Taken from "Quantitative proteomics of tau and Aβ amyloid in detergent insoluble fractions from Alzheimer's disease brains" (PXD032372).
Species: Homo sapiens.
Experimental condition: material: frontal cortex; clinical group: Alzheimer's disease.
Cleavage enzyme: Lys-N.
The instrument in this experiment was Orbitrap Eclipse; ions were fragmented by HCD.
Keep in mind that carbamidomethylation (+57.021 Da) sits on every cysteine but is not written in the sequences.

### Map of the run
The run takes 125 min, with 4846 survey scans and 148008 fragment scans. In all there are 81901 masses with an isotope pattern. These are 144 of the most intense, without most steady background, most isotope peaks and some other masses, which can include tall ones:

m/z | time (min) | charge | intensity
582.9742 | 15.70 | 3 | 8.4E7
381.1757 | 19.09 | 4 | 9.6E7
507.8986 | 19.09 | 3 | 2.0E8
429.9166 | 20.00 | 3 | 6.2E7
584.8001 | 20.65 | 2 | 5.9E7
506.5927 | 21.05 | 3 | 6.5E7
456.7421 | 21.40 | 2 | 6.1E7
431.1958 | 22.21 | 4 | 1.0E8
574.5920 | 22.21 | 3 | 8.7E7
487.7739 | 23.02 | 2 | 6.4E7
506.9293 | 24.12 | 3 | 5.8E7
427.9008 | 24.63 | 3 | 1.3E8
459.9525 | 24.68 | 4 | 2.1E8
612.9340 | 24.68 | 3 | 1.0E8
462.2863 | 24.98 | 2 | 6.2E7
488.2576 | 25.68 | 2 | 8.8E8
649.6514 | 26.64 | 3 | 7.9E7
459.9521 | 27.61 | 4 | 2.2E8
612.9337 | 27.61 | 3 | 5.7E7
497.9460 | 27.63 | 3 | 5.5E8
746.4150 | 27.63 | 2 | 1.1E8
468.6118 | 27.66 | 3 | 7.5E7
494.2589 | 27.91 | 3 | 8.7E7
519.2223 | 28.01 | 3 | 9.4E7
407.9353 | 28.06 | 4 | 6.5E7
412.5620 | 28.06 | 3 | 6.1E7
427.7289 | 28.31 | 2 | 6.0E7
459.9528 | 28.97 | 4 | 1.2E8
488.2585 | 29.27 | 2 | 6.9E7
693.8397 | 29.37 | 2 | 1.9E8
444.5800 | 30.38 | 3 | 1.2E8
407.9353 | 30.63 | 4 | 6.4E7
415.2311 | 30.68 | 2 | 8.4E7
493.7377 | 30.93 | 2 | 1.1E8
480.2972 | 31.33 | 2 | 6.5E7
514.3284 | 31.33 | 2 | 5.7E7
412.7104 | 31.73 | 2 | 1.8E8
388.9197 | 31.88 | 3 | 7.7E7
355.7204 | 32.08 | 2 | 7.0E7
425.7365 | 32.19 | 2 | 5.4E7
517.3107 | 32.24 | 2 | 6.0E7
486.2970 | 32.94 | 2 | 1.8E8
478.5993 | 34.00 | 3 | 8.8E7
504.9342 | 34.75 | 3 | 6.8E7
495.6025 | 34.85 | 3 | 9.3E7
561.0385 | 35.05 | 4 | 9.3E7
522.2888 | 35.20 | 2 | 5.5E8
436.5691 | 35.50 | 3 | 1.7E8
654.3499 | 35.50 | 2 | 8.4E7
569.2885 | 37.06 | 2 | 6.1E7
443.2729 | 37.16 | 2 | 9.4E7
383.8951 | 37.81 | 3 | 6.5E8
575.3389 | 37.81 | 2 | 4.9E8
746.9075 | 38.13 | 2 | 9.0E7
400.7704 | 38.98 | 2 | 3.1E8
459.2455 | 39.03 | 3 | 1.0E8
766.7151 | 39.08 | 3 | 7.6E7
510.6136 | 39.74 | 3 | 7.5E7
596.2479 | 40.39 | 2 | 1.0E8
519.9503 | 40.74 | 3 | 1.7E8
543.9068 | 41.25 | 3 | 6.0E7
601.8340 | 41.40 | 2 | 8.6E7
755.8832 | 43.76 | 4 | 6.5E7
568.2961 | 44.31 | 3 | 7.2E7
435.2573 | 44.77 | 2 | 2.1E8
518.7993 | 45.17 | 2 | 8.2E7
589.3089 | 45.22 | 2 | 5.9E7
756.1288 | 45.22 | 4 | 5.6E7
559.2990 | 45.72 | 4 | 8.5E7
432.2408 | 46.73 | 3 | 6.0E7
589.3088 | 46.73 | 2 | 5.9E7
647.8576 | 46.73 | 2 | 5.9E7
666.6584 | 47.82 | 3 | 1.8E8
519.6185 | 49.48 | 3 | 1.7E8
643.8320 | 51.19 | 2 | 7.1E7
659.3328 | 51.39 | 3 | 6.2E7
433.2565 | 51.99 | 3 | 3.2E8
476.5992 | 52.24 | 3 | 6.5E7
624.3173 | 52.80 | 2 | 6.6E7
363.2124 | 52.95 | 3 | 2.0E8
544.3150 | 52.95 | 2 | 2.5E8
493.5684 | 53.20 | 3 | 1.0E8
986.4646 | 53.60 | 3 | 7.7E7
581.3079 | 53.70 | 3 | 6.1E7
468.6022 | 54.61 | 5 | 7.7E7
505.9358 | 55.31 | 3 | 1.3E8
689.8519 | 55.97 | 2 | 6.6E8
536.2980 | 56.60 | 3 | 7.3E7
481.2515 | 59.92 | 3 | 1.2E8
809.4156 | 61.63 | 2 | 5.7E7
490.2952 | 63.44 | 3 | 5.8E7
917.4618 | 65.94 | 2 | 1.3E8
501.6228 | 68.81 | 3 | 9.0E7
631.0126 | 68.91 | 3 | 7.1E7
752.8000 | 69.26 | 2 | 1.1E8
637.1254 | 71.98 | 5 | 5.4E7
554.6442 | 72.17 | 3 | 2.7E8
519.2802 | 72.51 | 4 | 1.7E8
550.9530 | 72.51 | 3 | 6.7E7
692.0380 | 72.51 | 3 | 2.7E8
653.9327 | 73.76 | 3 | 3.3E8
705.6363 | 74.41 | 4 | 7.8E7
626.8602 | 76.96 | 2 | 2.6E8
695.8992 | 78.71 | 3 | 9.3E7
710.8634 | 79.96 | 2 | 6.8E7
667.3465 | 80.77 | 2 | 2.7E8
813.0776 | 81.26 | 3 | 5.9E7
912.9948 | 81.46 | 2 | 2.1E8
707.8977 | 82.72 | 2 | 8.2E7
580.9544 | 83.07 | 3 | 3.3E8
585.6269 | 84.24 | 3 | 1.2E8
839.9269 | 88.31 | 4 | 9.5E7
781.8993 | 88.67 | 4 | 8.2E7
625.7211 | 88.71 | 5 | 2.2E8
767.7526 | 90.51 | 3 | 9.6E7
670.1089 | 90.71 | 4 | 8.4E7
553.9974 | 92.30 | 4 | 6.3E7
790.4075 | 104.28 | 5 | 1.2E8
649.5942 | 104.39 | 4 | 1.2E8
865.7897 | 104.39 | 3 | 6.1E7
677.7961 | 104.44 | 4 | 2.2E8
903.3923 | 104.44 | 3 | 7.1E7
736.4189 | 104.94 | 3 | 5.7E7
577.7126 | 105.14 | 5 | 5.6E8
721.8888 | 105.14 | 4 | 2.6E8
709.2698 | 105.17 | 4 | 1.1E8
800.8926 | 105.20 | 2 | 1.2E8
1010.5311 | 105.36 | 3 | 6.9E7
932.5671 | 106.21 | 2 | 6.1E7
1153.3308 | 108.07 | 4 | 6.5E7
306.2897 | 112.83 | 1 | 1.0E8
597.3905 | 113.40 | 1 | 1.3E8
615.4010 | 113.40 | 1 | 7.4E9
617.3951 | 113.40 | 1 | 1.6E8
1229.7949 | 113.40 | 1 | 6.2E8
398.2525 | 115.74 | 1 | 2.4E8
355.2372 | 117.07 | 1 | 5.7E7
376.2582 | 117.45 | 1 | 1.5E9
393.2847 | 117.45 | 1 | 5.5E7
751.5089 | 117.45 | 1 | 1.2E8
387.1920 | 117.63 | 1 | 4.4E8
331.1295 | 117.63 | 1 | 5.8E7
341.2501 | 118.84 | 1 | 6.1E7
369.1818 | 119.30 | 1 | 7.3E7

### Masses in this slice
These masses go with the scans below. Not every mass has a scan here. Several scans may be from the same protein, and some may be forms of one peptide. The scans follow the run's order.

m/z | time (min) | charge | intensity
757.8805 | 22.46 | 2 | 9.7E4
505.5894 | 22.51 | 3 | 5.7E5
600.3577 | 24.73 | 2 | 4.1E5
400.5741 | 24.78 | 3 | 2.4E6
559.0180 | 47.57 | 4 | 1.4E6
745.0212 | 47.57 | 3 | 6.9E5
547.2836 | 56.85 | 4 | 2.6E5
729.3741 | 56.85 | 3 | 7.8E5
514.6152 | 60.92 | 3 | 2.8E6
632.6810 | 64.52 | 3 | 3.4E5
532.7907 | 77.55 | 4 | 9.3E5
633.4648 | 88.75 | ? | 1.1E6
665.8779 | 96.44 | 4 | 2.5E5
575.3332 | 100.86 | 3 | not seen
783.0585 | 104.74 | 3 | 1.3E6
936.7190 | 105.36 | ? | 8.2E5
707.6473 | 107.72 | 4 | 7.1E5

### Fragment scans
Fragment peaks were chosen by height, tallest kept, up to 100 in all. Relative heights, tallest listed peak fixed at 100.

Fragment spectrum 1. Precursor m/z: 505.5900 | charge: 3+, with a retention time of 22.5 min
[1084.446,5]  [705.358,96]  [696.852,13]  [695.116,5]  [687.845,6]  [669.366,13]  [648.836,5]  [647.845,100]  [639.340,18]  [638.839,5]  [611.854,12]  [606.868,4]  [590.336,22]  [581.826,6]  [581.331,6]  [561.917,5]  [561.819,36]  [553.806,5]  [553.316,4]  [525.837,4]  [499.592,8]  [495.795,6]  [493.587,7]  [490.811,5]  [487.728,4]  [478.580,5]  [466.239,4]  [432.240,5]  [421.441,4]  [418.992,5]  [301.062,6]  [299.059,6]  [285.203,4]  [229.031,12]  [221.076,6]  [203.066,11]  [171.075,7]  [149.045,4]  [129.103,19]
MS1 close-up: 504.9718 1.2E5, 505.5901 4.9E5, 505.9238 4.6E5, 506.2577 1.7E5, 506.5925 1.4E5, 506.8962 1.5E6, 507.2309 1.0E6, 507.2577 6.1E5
Assignment: KRLIRGPGEN[Deamidated]GDDS
Assignment confidence: probable
Source protein: Twinfilin-2 (TWF2, Q6IBS0)
Ion assignments: 203.066 = y2-H2O+, 221.076 = y2+, 285.203 = b2+, 495.795 = b9-NH3++, 561.819 = b10++, 581.331 = b11-H2O++, 590.336 = b11++, 638.839 = b12-H2O++, 647.845 = b12++, 696.852 = b13-NH3++, 705.358 = b13++

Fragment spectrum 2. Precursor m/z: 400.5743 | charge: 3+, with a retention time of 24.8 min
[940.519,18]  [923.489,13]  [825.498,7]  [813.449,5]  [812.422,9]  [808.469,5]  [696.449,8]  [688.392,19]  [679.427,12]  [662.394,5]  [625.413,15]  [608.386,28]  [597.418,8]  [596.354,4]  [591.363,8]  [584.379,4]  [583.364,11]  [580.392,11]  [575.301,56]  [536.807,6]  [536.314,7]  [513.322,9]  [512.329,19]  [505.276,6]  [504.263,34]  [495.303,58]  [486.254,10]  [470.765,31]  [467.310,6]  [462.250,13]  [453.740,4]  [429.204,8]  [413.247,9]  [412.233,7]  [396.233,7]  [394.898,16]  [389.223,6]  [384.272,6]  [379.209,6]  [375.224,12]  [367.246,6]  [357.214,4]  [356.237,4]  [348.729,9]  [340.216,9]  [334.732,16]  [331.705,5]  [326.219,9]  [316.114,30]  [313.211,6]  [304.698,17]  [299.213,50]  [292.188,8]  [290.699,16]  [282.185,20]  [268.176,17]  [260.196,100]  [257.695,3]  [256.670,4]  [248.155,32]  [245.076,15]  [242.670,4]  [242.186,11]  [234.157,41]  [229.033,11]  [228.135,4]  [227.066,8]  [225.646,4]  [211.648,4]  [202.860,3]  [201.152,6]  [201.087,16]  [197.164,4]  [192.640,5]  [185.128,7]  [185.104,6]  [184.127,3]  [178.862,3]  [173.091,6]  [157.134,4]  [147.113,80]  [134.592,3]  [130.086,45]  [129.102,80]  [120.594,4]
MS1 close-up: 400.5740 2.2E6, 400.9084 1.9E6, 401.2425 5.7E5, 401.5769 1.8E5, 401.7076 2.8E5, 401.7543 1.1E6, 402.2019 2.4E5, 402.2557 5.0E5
Assignment: KRVQLAEDLK
Assignment confidence: confident
Source protein: Dynamin-like GTPase OPA1, mitochondrial (OPA1, O60313)
Ion assignments: 129.102 = y1-H2O+, 130.086 = y1-NH3+, 134.592 = b2-NH3++, 147.113 = y1+, 157.134 = internal-LA-CO, 173.091 = internal-AE-CO, 184.127 = b3-NH3++, 185.128 = internal-LA, 192.640 = b3++, 201.087 = internal-AE, 227.066 = internal-ED-H2O, 228.135 = internal-VQ, 242.186 = y2-H2O+, 245.076 = internal-ED, 248.155 = b4-NH3++, 256.670 = b4++, 260.196 = y2+, 268.176 = b2-NH3+, 304.698 = b5-NH3++, 313.211 = b5++, 316.114 = internal-AED, 340.216 = b6-NH3++, 348.729 = b6++, 357.214 = y3-H2O+, 367.246 = b3-NH3+, 375.224 = y3+, 384.272 = b3+, 394.898 = prec-NH3+++, 413.247 = b7++, 462.250 = b8-NH3++, 470.765 = b8++, 486.254 = y4-H2O+, 495.303 = b4-NH3+, 504.263 = y4+, 512.329 = b4+, 536.314 = y9++, 575.301 = y5+, 597.418 = a5+, 608.386 = b5-NH3+, 625.413 = b5+, 679.427 = b6-NH3+, 688.392 = y6+, 696.449 = b6+, 808.469 = b7-NH3+, 825.498 = b7+, 923.489 = b8-NH3+, 940.519 = b8+

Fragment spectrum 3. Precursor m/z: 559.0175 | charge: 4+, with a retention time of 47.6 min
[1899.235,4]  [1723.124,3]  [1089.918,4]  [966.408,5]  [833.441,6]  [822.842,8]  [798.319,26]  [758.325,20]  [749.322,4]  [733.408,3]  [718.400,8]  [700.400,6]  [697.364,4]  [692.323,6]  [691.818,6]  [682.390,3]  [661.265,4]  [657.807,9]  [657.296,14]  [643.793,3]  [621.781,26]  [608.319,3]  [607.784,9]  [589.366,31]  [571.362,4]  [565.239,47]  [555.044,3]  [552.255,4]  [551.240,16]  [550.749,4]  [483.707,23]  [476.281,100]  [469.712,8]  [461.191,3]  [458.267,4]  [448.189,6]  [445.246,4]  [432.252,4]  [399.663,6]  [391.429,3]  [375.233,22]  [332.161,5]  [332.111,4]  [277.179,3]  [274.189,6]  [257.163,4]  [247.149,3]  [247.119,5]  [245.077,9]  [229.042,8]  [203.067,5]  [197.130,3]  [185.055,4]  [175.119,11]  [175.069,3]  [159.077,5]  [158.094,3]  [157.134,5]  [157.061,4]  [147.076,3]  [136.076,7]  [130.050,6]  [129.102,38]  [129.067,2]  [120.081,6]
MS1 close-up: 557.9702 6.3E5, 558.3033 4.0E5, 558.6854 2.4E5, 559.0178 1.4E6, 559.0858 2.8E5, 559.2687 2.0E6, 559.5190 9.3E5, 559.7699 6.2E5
Assignment: KCNEEHPAYLASDEITTVR
Assignment confidence: confident
Source protein: Dynamin-like GTPase OPA1, mitochondrial (OPA1, O60313)
Ion assignments: 136.076 = Y immonium, 158.094 = y1-NH3+, 159.077 = internal-AS, 175.069 = internal-SD-CO, 175.119 = y1+, 185.055 = internal-SD-H2O, 203.067 = internal-SD, 245.077 = internal-DE, 257.163 = y2-NH3+, 274.189 = y2+, 332.111 = internal-SDE, 332.161 = internal-PAY, 375.233 = y3+, 399.663 = b6++, 445.246 = internal-PAYL, 448.189 = b7++, 458.267 = y4-H2O+, 476.281 = y4+, 483.707 = b8++, 565.239 = b9++, 571.362 = y5-H2O+, 589.366 = y5+, 621.781 = b10++, 657.296 = b11++, 661.265 = b5+, 700.400 = y6-H2O+, 718.400 = y6+, 749.322 = b13-H2O++, 758.325 = b13++, 798.319 = b6+, 822.842 = b14++, 833.441 = y7+, 966.408 = b8+

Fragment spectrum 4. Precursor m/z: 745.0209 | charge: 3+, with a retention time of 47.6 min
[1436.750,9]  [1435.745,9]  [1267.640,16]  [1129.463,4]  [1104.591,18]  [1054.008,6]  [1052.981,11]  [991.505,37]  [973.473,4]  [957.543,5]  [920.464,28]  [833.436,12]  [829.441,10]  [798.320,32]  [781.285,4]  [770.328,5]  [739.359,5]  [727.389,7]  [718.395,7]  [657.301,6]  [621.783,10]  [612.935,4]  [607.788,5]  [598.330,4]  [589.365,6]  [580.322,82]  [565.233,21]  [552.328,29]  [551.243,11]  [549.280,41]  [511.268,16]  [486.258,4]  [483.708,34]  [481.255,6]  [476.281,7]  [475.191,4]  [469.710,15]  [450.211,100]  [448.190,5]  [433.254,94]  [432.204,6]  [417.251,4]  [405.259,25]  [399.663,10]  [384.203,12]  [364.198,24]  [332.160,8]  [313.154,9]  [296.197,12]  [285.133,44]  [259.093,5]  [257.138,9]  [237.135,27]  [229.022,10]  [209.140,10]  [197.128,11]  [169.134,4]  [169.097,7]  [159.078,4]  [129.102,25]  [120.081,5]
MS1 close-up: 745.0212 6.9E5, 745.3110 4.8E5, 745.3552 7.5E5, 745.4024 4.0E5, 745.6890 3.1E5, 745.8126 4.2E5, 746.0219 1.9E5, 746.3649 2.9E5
Same neutral mass as scan 3, in a different charge state and at about the same time. Recurring here: scan 3's b7++, b8++, b9++, b10++, b11++, y4+, y5+ and y7+.
Assignment: KCNEEHPAYLASDEITTVR
Assignment confidence: confident
Source protein: Dynamin-like GTPase OPA1, mitochondrial (OPA1, O60313)
Ion assignments: 332.160 = internal-PAY, 399.663 = b6++, 448.190 = b7++, 475.191 = b8-NH3++, 476.281 = y4+, 483.708 = b8++, 565.233 = b9++, 589.365 = y5+, 621.783 = b10++, 657.301 = b11++, 770.328 = a6+, 781.285 = b6-NH3+, 798.320 = b6+, 833.436 = y7+, 920.464 = y8+, 991.505 = y9+, 1052.981 = y18++, 1104.591 = y10+, 1129.463 = b9+, 1267.640 = y11+, 1435.745 = y13+, 1436.750 = y13+ 13C

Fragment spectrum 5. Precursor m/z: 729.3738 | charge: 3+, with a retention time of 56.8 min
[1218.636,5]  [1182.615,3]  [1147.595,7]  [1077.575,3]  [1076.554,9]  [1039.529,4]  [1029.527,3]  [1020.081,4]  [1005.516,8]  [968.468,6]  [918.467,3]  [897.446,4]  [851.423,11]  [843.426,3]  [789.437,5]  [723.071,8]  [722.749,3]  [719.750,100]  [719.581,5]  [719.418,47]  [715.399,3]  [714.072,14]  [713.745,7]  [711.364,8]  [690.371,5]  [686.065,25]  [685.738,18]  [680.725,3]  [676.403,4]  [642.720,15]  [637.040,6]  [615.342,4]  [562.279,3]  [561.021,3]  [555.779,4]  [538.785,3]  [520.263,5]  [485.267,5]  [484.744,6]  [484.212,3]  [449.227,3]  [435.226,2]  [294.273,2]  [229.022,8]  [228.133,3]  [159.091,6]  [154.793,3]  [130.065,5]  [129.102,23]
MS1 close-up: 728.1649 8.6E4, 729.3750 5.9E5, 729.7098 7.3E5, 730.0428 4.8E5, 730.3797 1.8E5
Assignment: KNLEPEWAAAASEVKEQTKG
Assignment confidence: confident
Source protein: Protein disulfide-isomerase A6 (PDIA6, Q15084)
Ion assignments: 159.091 = W immonium, 449.227 = b7++, 484.744 = b8++, 485.267 = b4+, 520.263 = b9++, 538.785 = y10++, 555.779 = b10++, 562.279 = y5+, 690.371 = y6+, 711.364 = b6+, 789.437 = y7+, 851.423 = y16++, 897.446 = b7+, 968.468 = b8+, 1005.516 = y9+, 1029.527 = y19++, 1039.529 = b9+, 1076.554 = y10+, 1147.595 = y11+, 1218.636 = y12+

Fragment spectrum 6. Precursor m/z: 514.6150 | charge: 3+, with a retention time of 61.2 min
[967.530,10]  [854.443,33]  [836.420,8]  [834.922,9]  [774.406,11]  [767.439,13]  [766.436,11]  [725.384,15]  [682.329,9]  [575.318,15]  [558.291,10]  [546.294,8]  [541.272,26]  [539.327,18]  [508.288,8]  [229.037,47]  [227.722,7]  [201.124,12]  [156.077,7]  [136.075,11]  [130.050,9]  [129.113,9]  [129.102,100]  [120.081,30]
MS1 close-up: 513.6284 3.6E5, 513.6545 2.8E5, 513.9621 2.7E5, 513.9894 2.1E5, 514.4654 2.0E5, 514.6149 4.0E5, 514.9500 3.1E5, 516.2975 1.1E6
Assignment: KLDAFIEALHQEK
Assignment confidence: probable
Source protein: Dynamin-like GTPase OPA1, mitochondrial (OPA1, O60313)
Ion assignments: 120.081 = F immonium, 129.102 = y1-H2O+, 541.272 = y4+, 558.291 = b5-NH3+, 575.318 = b5+, 725.384 = y6+, 836.420 = y7-H2O+, 854.443 = y7+, 967.530 = y8+

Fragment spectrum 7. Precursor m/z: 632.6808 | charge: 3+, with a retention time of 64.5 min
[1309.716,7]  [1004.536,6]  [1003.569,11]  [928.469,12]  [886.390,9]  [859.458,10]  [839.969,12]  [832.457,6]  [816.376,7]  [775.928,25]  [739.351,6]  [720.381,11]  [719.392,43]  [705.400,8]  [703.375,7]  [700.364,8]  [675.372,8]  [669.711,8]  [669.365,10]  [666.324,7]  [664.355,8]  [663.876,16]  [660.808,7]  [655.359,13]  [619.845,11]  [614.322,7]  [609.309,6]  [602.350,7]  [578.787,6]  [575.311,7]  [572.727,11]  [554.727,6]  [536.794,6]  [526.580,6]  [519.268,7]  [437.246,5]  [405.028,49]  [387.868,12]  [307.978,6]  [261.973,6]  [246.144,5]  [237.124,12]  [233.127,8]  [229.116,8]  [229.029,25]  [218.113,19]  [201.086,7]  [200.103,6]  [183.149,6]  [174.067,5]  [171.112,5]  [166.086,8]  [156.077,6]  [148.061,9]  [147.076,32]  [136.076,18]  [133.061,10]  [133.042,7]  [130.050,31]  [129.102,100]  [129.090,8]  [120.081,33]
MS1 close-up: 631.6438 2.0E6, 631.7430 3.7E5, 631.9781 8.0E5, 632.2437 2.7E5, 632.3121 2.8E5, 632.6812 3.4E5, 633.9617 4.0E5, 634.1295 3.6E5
Assignment: KENQDIRLLQAQLQAQ
Assignment confidence: probable
Source protein: Pre-B-cell leukemia transcription factor-interacting protein 1 (PBXIP1, Q96AQ6)
Ion assignments: 130.050 = y1-NH3+, 147.076 = y1+, 200.103 = y2-H2O+, 201.086 = y2-NH3+, 218.113 = y2+, 619.845 = b10++, 655.359 = b11++, 719.392 = b12++, 775.928 = b13++, 839.969 = b14++, 1309.716 = b11+

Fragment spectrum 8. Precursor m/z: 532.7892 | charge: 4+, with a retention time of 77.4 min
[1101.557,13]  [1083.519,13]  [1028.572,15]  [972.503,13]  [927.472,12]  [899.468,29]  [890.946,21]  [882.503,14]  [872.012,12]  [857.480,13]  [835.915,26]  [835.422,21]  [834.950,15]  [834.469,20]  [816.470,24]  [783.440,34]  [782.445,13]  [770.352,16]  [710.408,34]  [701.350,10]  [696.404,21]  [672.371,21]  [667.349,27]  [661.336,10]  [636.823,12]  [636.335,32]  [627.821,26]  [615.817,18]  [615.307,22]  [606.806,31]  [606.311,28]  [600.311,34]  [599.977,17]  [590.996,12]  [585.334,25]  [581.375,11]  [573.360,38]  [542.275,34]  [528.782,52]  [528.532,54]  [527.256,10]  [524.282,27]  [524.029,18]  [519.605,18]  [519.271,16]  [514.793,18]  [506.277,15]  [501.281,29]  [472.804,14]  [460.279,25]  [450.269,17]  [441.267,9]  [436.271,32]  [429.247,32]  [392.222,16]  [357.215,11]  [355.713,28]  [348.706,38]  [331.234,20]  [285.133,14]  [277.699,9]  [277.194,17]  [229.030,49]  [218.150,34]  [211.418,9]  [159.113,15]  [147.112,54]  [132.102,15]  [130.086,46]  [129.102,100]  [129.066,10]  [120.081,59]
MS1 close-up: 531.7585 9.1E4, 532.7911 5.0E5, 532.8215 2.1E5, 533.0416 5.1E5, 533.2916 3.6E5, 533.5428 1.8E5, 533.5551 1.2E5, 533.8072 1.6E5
Assignment: KSRLLDSVEQDFHLEIAK
Assignment confidence: confident
Source protein: Twinfilin-2 (TWF2, Q6IBS0)
Ion assignments: 120.081 = F immonium, 129.102 = y1-H2O+, 130.086 = y1-NH3+, 147.112 = y1+, 218.150 = y2+, 285.133 = internal-FH, 331.234 = y3+, 348.706 = b6-NH3++, 355.713 = y6++, 357.215 = b6++, 392.222 = b7-NH3++, 429.247 = y7++, 441.267 = b8-H2O++, 450.269 = b8++, 460.279 = y4+, 506.277 = b9-NH3++, 514.793 = b9++, 519.271 = b13+++, 519.605 = b13+++ 13C, 528.532 = prec-NH3++++, 528.782 = prec-NH3++++ 13C, 542.275 = y9-NH3++, 573.360 = y5+, 581.375 = b5-NH3+, 599.977 = b15+++, 600.311 = b15+++ 13C, 606.311 = y10-H2O++, 606.806 = y10-NH3++, 615.307 = y10++, 627.821 = b11-NH3++, 636.335 = b11++, 661.336 = b17+++, 667.349 = y17+++, 696.404 = b6-NH3+, 701.350 = b12-NH3++, 710.408 = y6+, 782.445 = b7-H2O+, 783.440 = b7-NH3+, 834.950 = b14++, 857.480 = y7+, 882.503 = b8-NH3+, 890.946 = b15-NH3++, 899.468 = b15++, 972.503 = y8+, 1028.572 = b9+

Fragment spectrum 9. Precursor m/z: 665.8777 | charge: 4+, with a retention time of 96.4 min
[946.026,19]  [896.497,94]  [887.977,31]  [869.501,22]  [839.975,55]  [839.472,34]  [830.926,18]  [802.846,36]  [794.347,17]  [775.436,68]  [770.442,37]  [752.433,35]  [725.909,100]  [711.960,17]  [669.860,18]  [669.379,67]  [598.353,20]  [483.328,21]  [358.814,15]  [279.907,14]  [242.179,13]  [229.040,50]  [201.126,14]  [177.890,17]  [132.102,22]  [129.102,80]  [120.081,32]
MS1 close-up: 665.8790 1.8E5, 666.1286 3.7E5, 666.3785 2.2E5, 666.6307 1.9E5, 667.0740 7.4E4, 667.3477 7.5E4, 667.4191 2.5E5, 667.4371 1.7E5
Assignment: KLAAVDATVNQVLASRYGIRGFPTI
Assignment confidence: probable
Source protein: Protein disulfide-isomerase A6 (PDIA6, Q15084)
Ion assignments: 120.081 = F immonium, 132.102 = y1+, 483.328 = b5+, 598.353 = b6+, 725.909 = y13++, 752.433 = b8-H2O+, 770.442 = b8+, 775.436 = y14++, 839.472 = y15++, 839.975 = y15++ 13C, 869.501 = b9+, 887.977 = y16-NH3++, 896.497 = y16++, 946.026 = y17++

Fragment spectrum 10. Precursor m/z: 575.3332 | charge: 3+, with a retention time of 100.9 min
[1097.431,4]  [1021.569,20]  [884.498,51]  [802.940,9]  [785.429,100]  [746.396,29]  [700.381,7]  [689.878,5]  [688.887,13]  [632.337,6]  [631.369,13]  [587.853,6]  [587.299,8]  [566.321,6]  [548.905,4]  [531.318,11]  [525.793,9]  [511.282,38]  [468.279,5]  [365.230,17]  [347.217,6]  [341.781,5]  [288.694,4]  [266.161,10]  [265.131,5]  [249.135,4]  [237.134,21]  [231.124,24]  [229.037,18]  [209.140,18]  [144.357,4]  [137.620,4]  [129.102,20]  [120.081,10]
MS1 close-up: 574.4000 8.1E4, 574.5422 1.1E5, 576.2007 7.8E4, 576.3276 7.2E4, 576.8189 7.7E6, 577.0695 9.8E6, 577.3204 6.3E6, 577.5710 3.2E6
Assignment: no confident match

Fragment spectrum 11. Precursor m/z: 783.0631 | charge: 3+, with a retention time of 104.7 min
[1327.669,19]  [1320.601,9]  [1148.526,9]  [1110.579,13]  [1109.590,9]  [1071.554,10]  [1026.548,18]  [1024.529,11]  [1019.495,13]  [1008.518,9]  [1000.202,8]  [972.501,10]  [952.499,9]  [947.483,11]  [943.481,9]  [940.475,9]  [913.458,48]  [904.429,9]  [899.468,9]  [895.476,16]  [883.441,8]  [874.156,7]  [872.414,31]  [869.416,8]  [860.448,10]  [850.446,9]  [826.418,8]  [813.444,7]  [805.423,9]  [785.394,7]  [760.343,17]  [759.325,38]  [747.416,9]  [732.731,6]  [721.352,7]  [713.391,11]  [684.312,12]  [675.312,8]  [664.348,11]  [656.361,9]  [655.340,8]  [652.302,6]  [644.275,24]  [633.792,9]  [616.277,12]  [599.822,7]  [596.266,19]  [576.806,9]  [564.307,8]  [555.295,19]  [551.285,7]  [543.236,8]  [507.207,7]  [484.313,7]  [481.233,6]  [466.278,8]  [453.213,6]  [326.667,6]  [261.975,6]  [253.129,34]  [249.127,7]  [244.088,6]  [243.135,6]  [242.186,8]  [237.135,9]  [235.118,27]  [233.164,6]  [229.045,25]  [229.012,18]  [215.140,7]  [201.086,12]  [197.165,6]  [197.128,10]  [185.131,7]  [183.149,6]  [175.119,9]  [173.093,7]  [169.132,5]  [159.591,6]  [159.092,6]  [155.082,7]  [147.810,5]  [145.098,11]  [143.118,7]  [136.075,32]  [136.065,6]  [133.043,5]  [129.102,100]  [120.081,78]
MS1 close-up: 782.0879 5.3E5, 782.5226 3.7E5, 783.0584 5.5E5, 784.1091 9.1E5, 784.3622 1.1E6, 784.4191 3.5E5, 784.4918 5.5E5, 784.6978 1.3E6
Assignment: KIEIGDGAELTAEFLYDEVHP via the M+1 peak
Assignment confidence: probable
Source protein: Twinfilin-2 (TWF2, Q6IBS0)
Ion assignments: 120.081 = F immonium, 136.075 = Y immonium, 145.098 = internal-TA-CO, 155.082 = internal-TA-H2O, 173.093 = internal-TA, 197.128 = internal-LT-H2O, 201.086 = internal-AE, 215.140 = internal-LT, 235.118 = y2-H2O+, 237.135 = internal-VH, 242.186 = b2+, 243.135 = internal-IE, 253.129 = y2+, 481.233 = y4+, 484.313 = b4+, 507.207 = internal-YDEV, 555.295 = b11-H2O++, 564.307 = b11++, 596.266 = y5+, 599.822 = b12++, 655.340 = b13-H2O++, 656.361 = b6+, 664.348 = b13++, 713.391 = b7+, 759.325 = y6+, 872.414 = y7+, 913.458 = b9+, 1008.518 = b10-H2O+, 1019.495 = y8+, 1026.548 = b10+, 1109.590 = b11-H2O+, 1110.579 = b11-NH3+, 1148.526 = y9+, 1320.601 = y11+, 1327.669 = b13+

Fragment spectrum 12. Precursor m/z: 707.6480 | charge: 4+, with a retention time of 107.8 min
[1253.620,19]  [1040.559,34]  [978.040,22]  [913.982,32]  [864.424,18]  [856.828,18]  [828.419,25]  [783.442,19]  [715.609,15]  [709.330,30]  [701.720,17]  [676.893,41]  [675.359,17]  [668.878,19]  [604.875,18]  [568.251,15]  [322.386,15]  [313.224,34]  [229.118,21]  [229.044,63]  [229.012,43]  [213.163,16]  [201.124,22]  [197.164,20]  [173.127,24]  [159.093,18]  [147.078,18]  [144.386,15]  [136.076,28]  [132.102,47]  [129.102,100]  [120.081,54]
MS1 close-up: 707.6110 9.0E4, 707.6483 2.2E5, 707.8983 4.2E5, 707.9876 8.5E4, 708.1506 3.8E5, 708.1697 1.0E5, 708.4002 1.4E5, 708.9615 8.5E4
Assignment: KALPSSEDLVKLAPDFDKIVESLSLL
Assignment confidence: probable
Source protein: Dynamin-like GTPase OPA1, mitochondrial (OPA1, O60313)
Ion assignments: 120.081 = F immonium, 132.102 = y1+, 313.224 = b3+, 676.893 = b13++, 828.419 = b8+, 913.982 = b17++, 978.040 = b18++, 1040.559 = b10+

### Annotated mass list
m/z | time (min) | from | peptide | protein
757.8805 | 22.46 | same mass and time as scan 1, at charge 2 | KRLIRGPGEN[Deamidated]GDDS | TWF2
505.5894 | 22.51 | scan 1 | KRLIRGPGEN[Deamidated]GDDS | TWF2
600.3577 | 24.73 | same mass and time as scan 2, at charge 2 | KRVQLAEDLK | OPA1
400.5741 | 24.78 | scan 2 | KRVQLAEDLK | OPA1
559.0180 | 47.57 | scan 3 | KCNEEHPAYLASDEITTVR | OPA1
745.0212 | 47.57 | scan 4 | KCNEEHPAYLASDEITTVR | OPA1
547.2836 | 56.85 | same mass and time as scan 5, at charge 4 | KNLEPEWAAAASEVKEQTKG | PDIA6
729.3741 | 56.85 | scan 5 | KNLEPEWAAAASEVKEQTKG | PDIA6
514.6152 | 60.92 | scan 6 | KLDAFIEALHQEK | OPA1
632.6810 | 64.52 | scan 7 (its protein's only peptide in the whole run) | KENQDIRLLQAQLQAQ | PBXIP1 (rests on one peptide)
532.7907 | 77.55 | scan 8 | KSRLLDSVEQDFHLEIAK | TWF2
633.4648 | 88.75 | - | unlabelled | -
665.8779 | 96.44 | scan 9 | KLAAVDATVNQVLASRYGIRGFPTI | PDIA6
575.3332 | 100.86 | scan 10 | unlabelled | -
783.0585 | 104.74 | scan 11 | KIEIGDGAELTAEFLYDEVHP via the M+1 peak | TWF2
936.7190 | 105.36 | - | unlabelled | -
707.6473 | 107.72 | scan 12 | KALPSSEDLVKLAPDFDKIVESLSLL | OPA1

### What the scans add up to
- Scans 1, 8 and 11: 3 peptides of Twinfilin-2 (TWF2, Q6IBS0). These scans cover residues 276-314 and 336-349 of its 349 residues.
- Scans 2, 3, 4, 6 and 12: 4 peptides of Dynamin-like GTPase OPA1, mitochondrial (OPA1, O60313). These scans cover residues 154-179, 800-818, 931-940 and 948-960 of its 960 residues.
- Scans 5 and 9: 2 peptides of Protein disulfide-isomerase A6 (PDIA6, Q15084). These scans cover residues 194-213 and 216-240 of its 440 residues.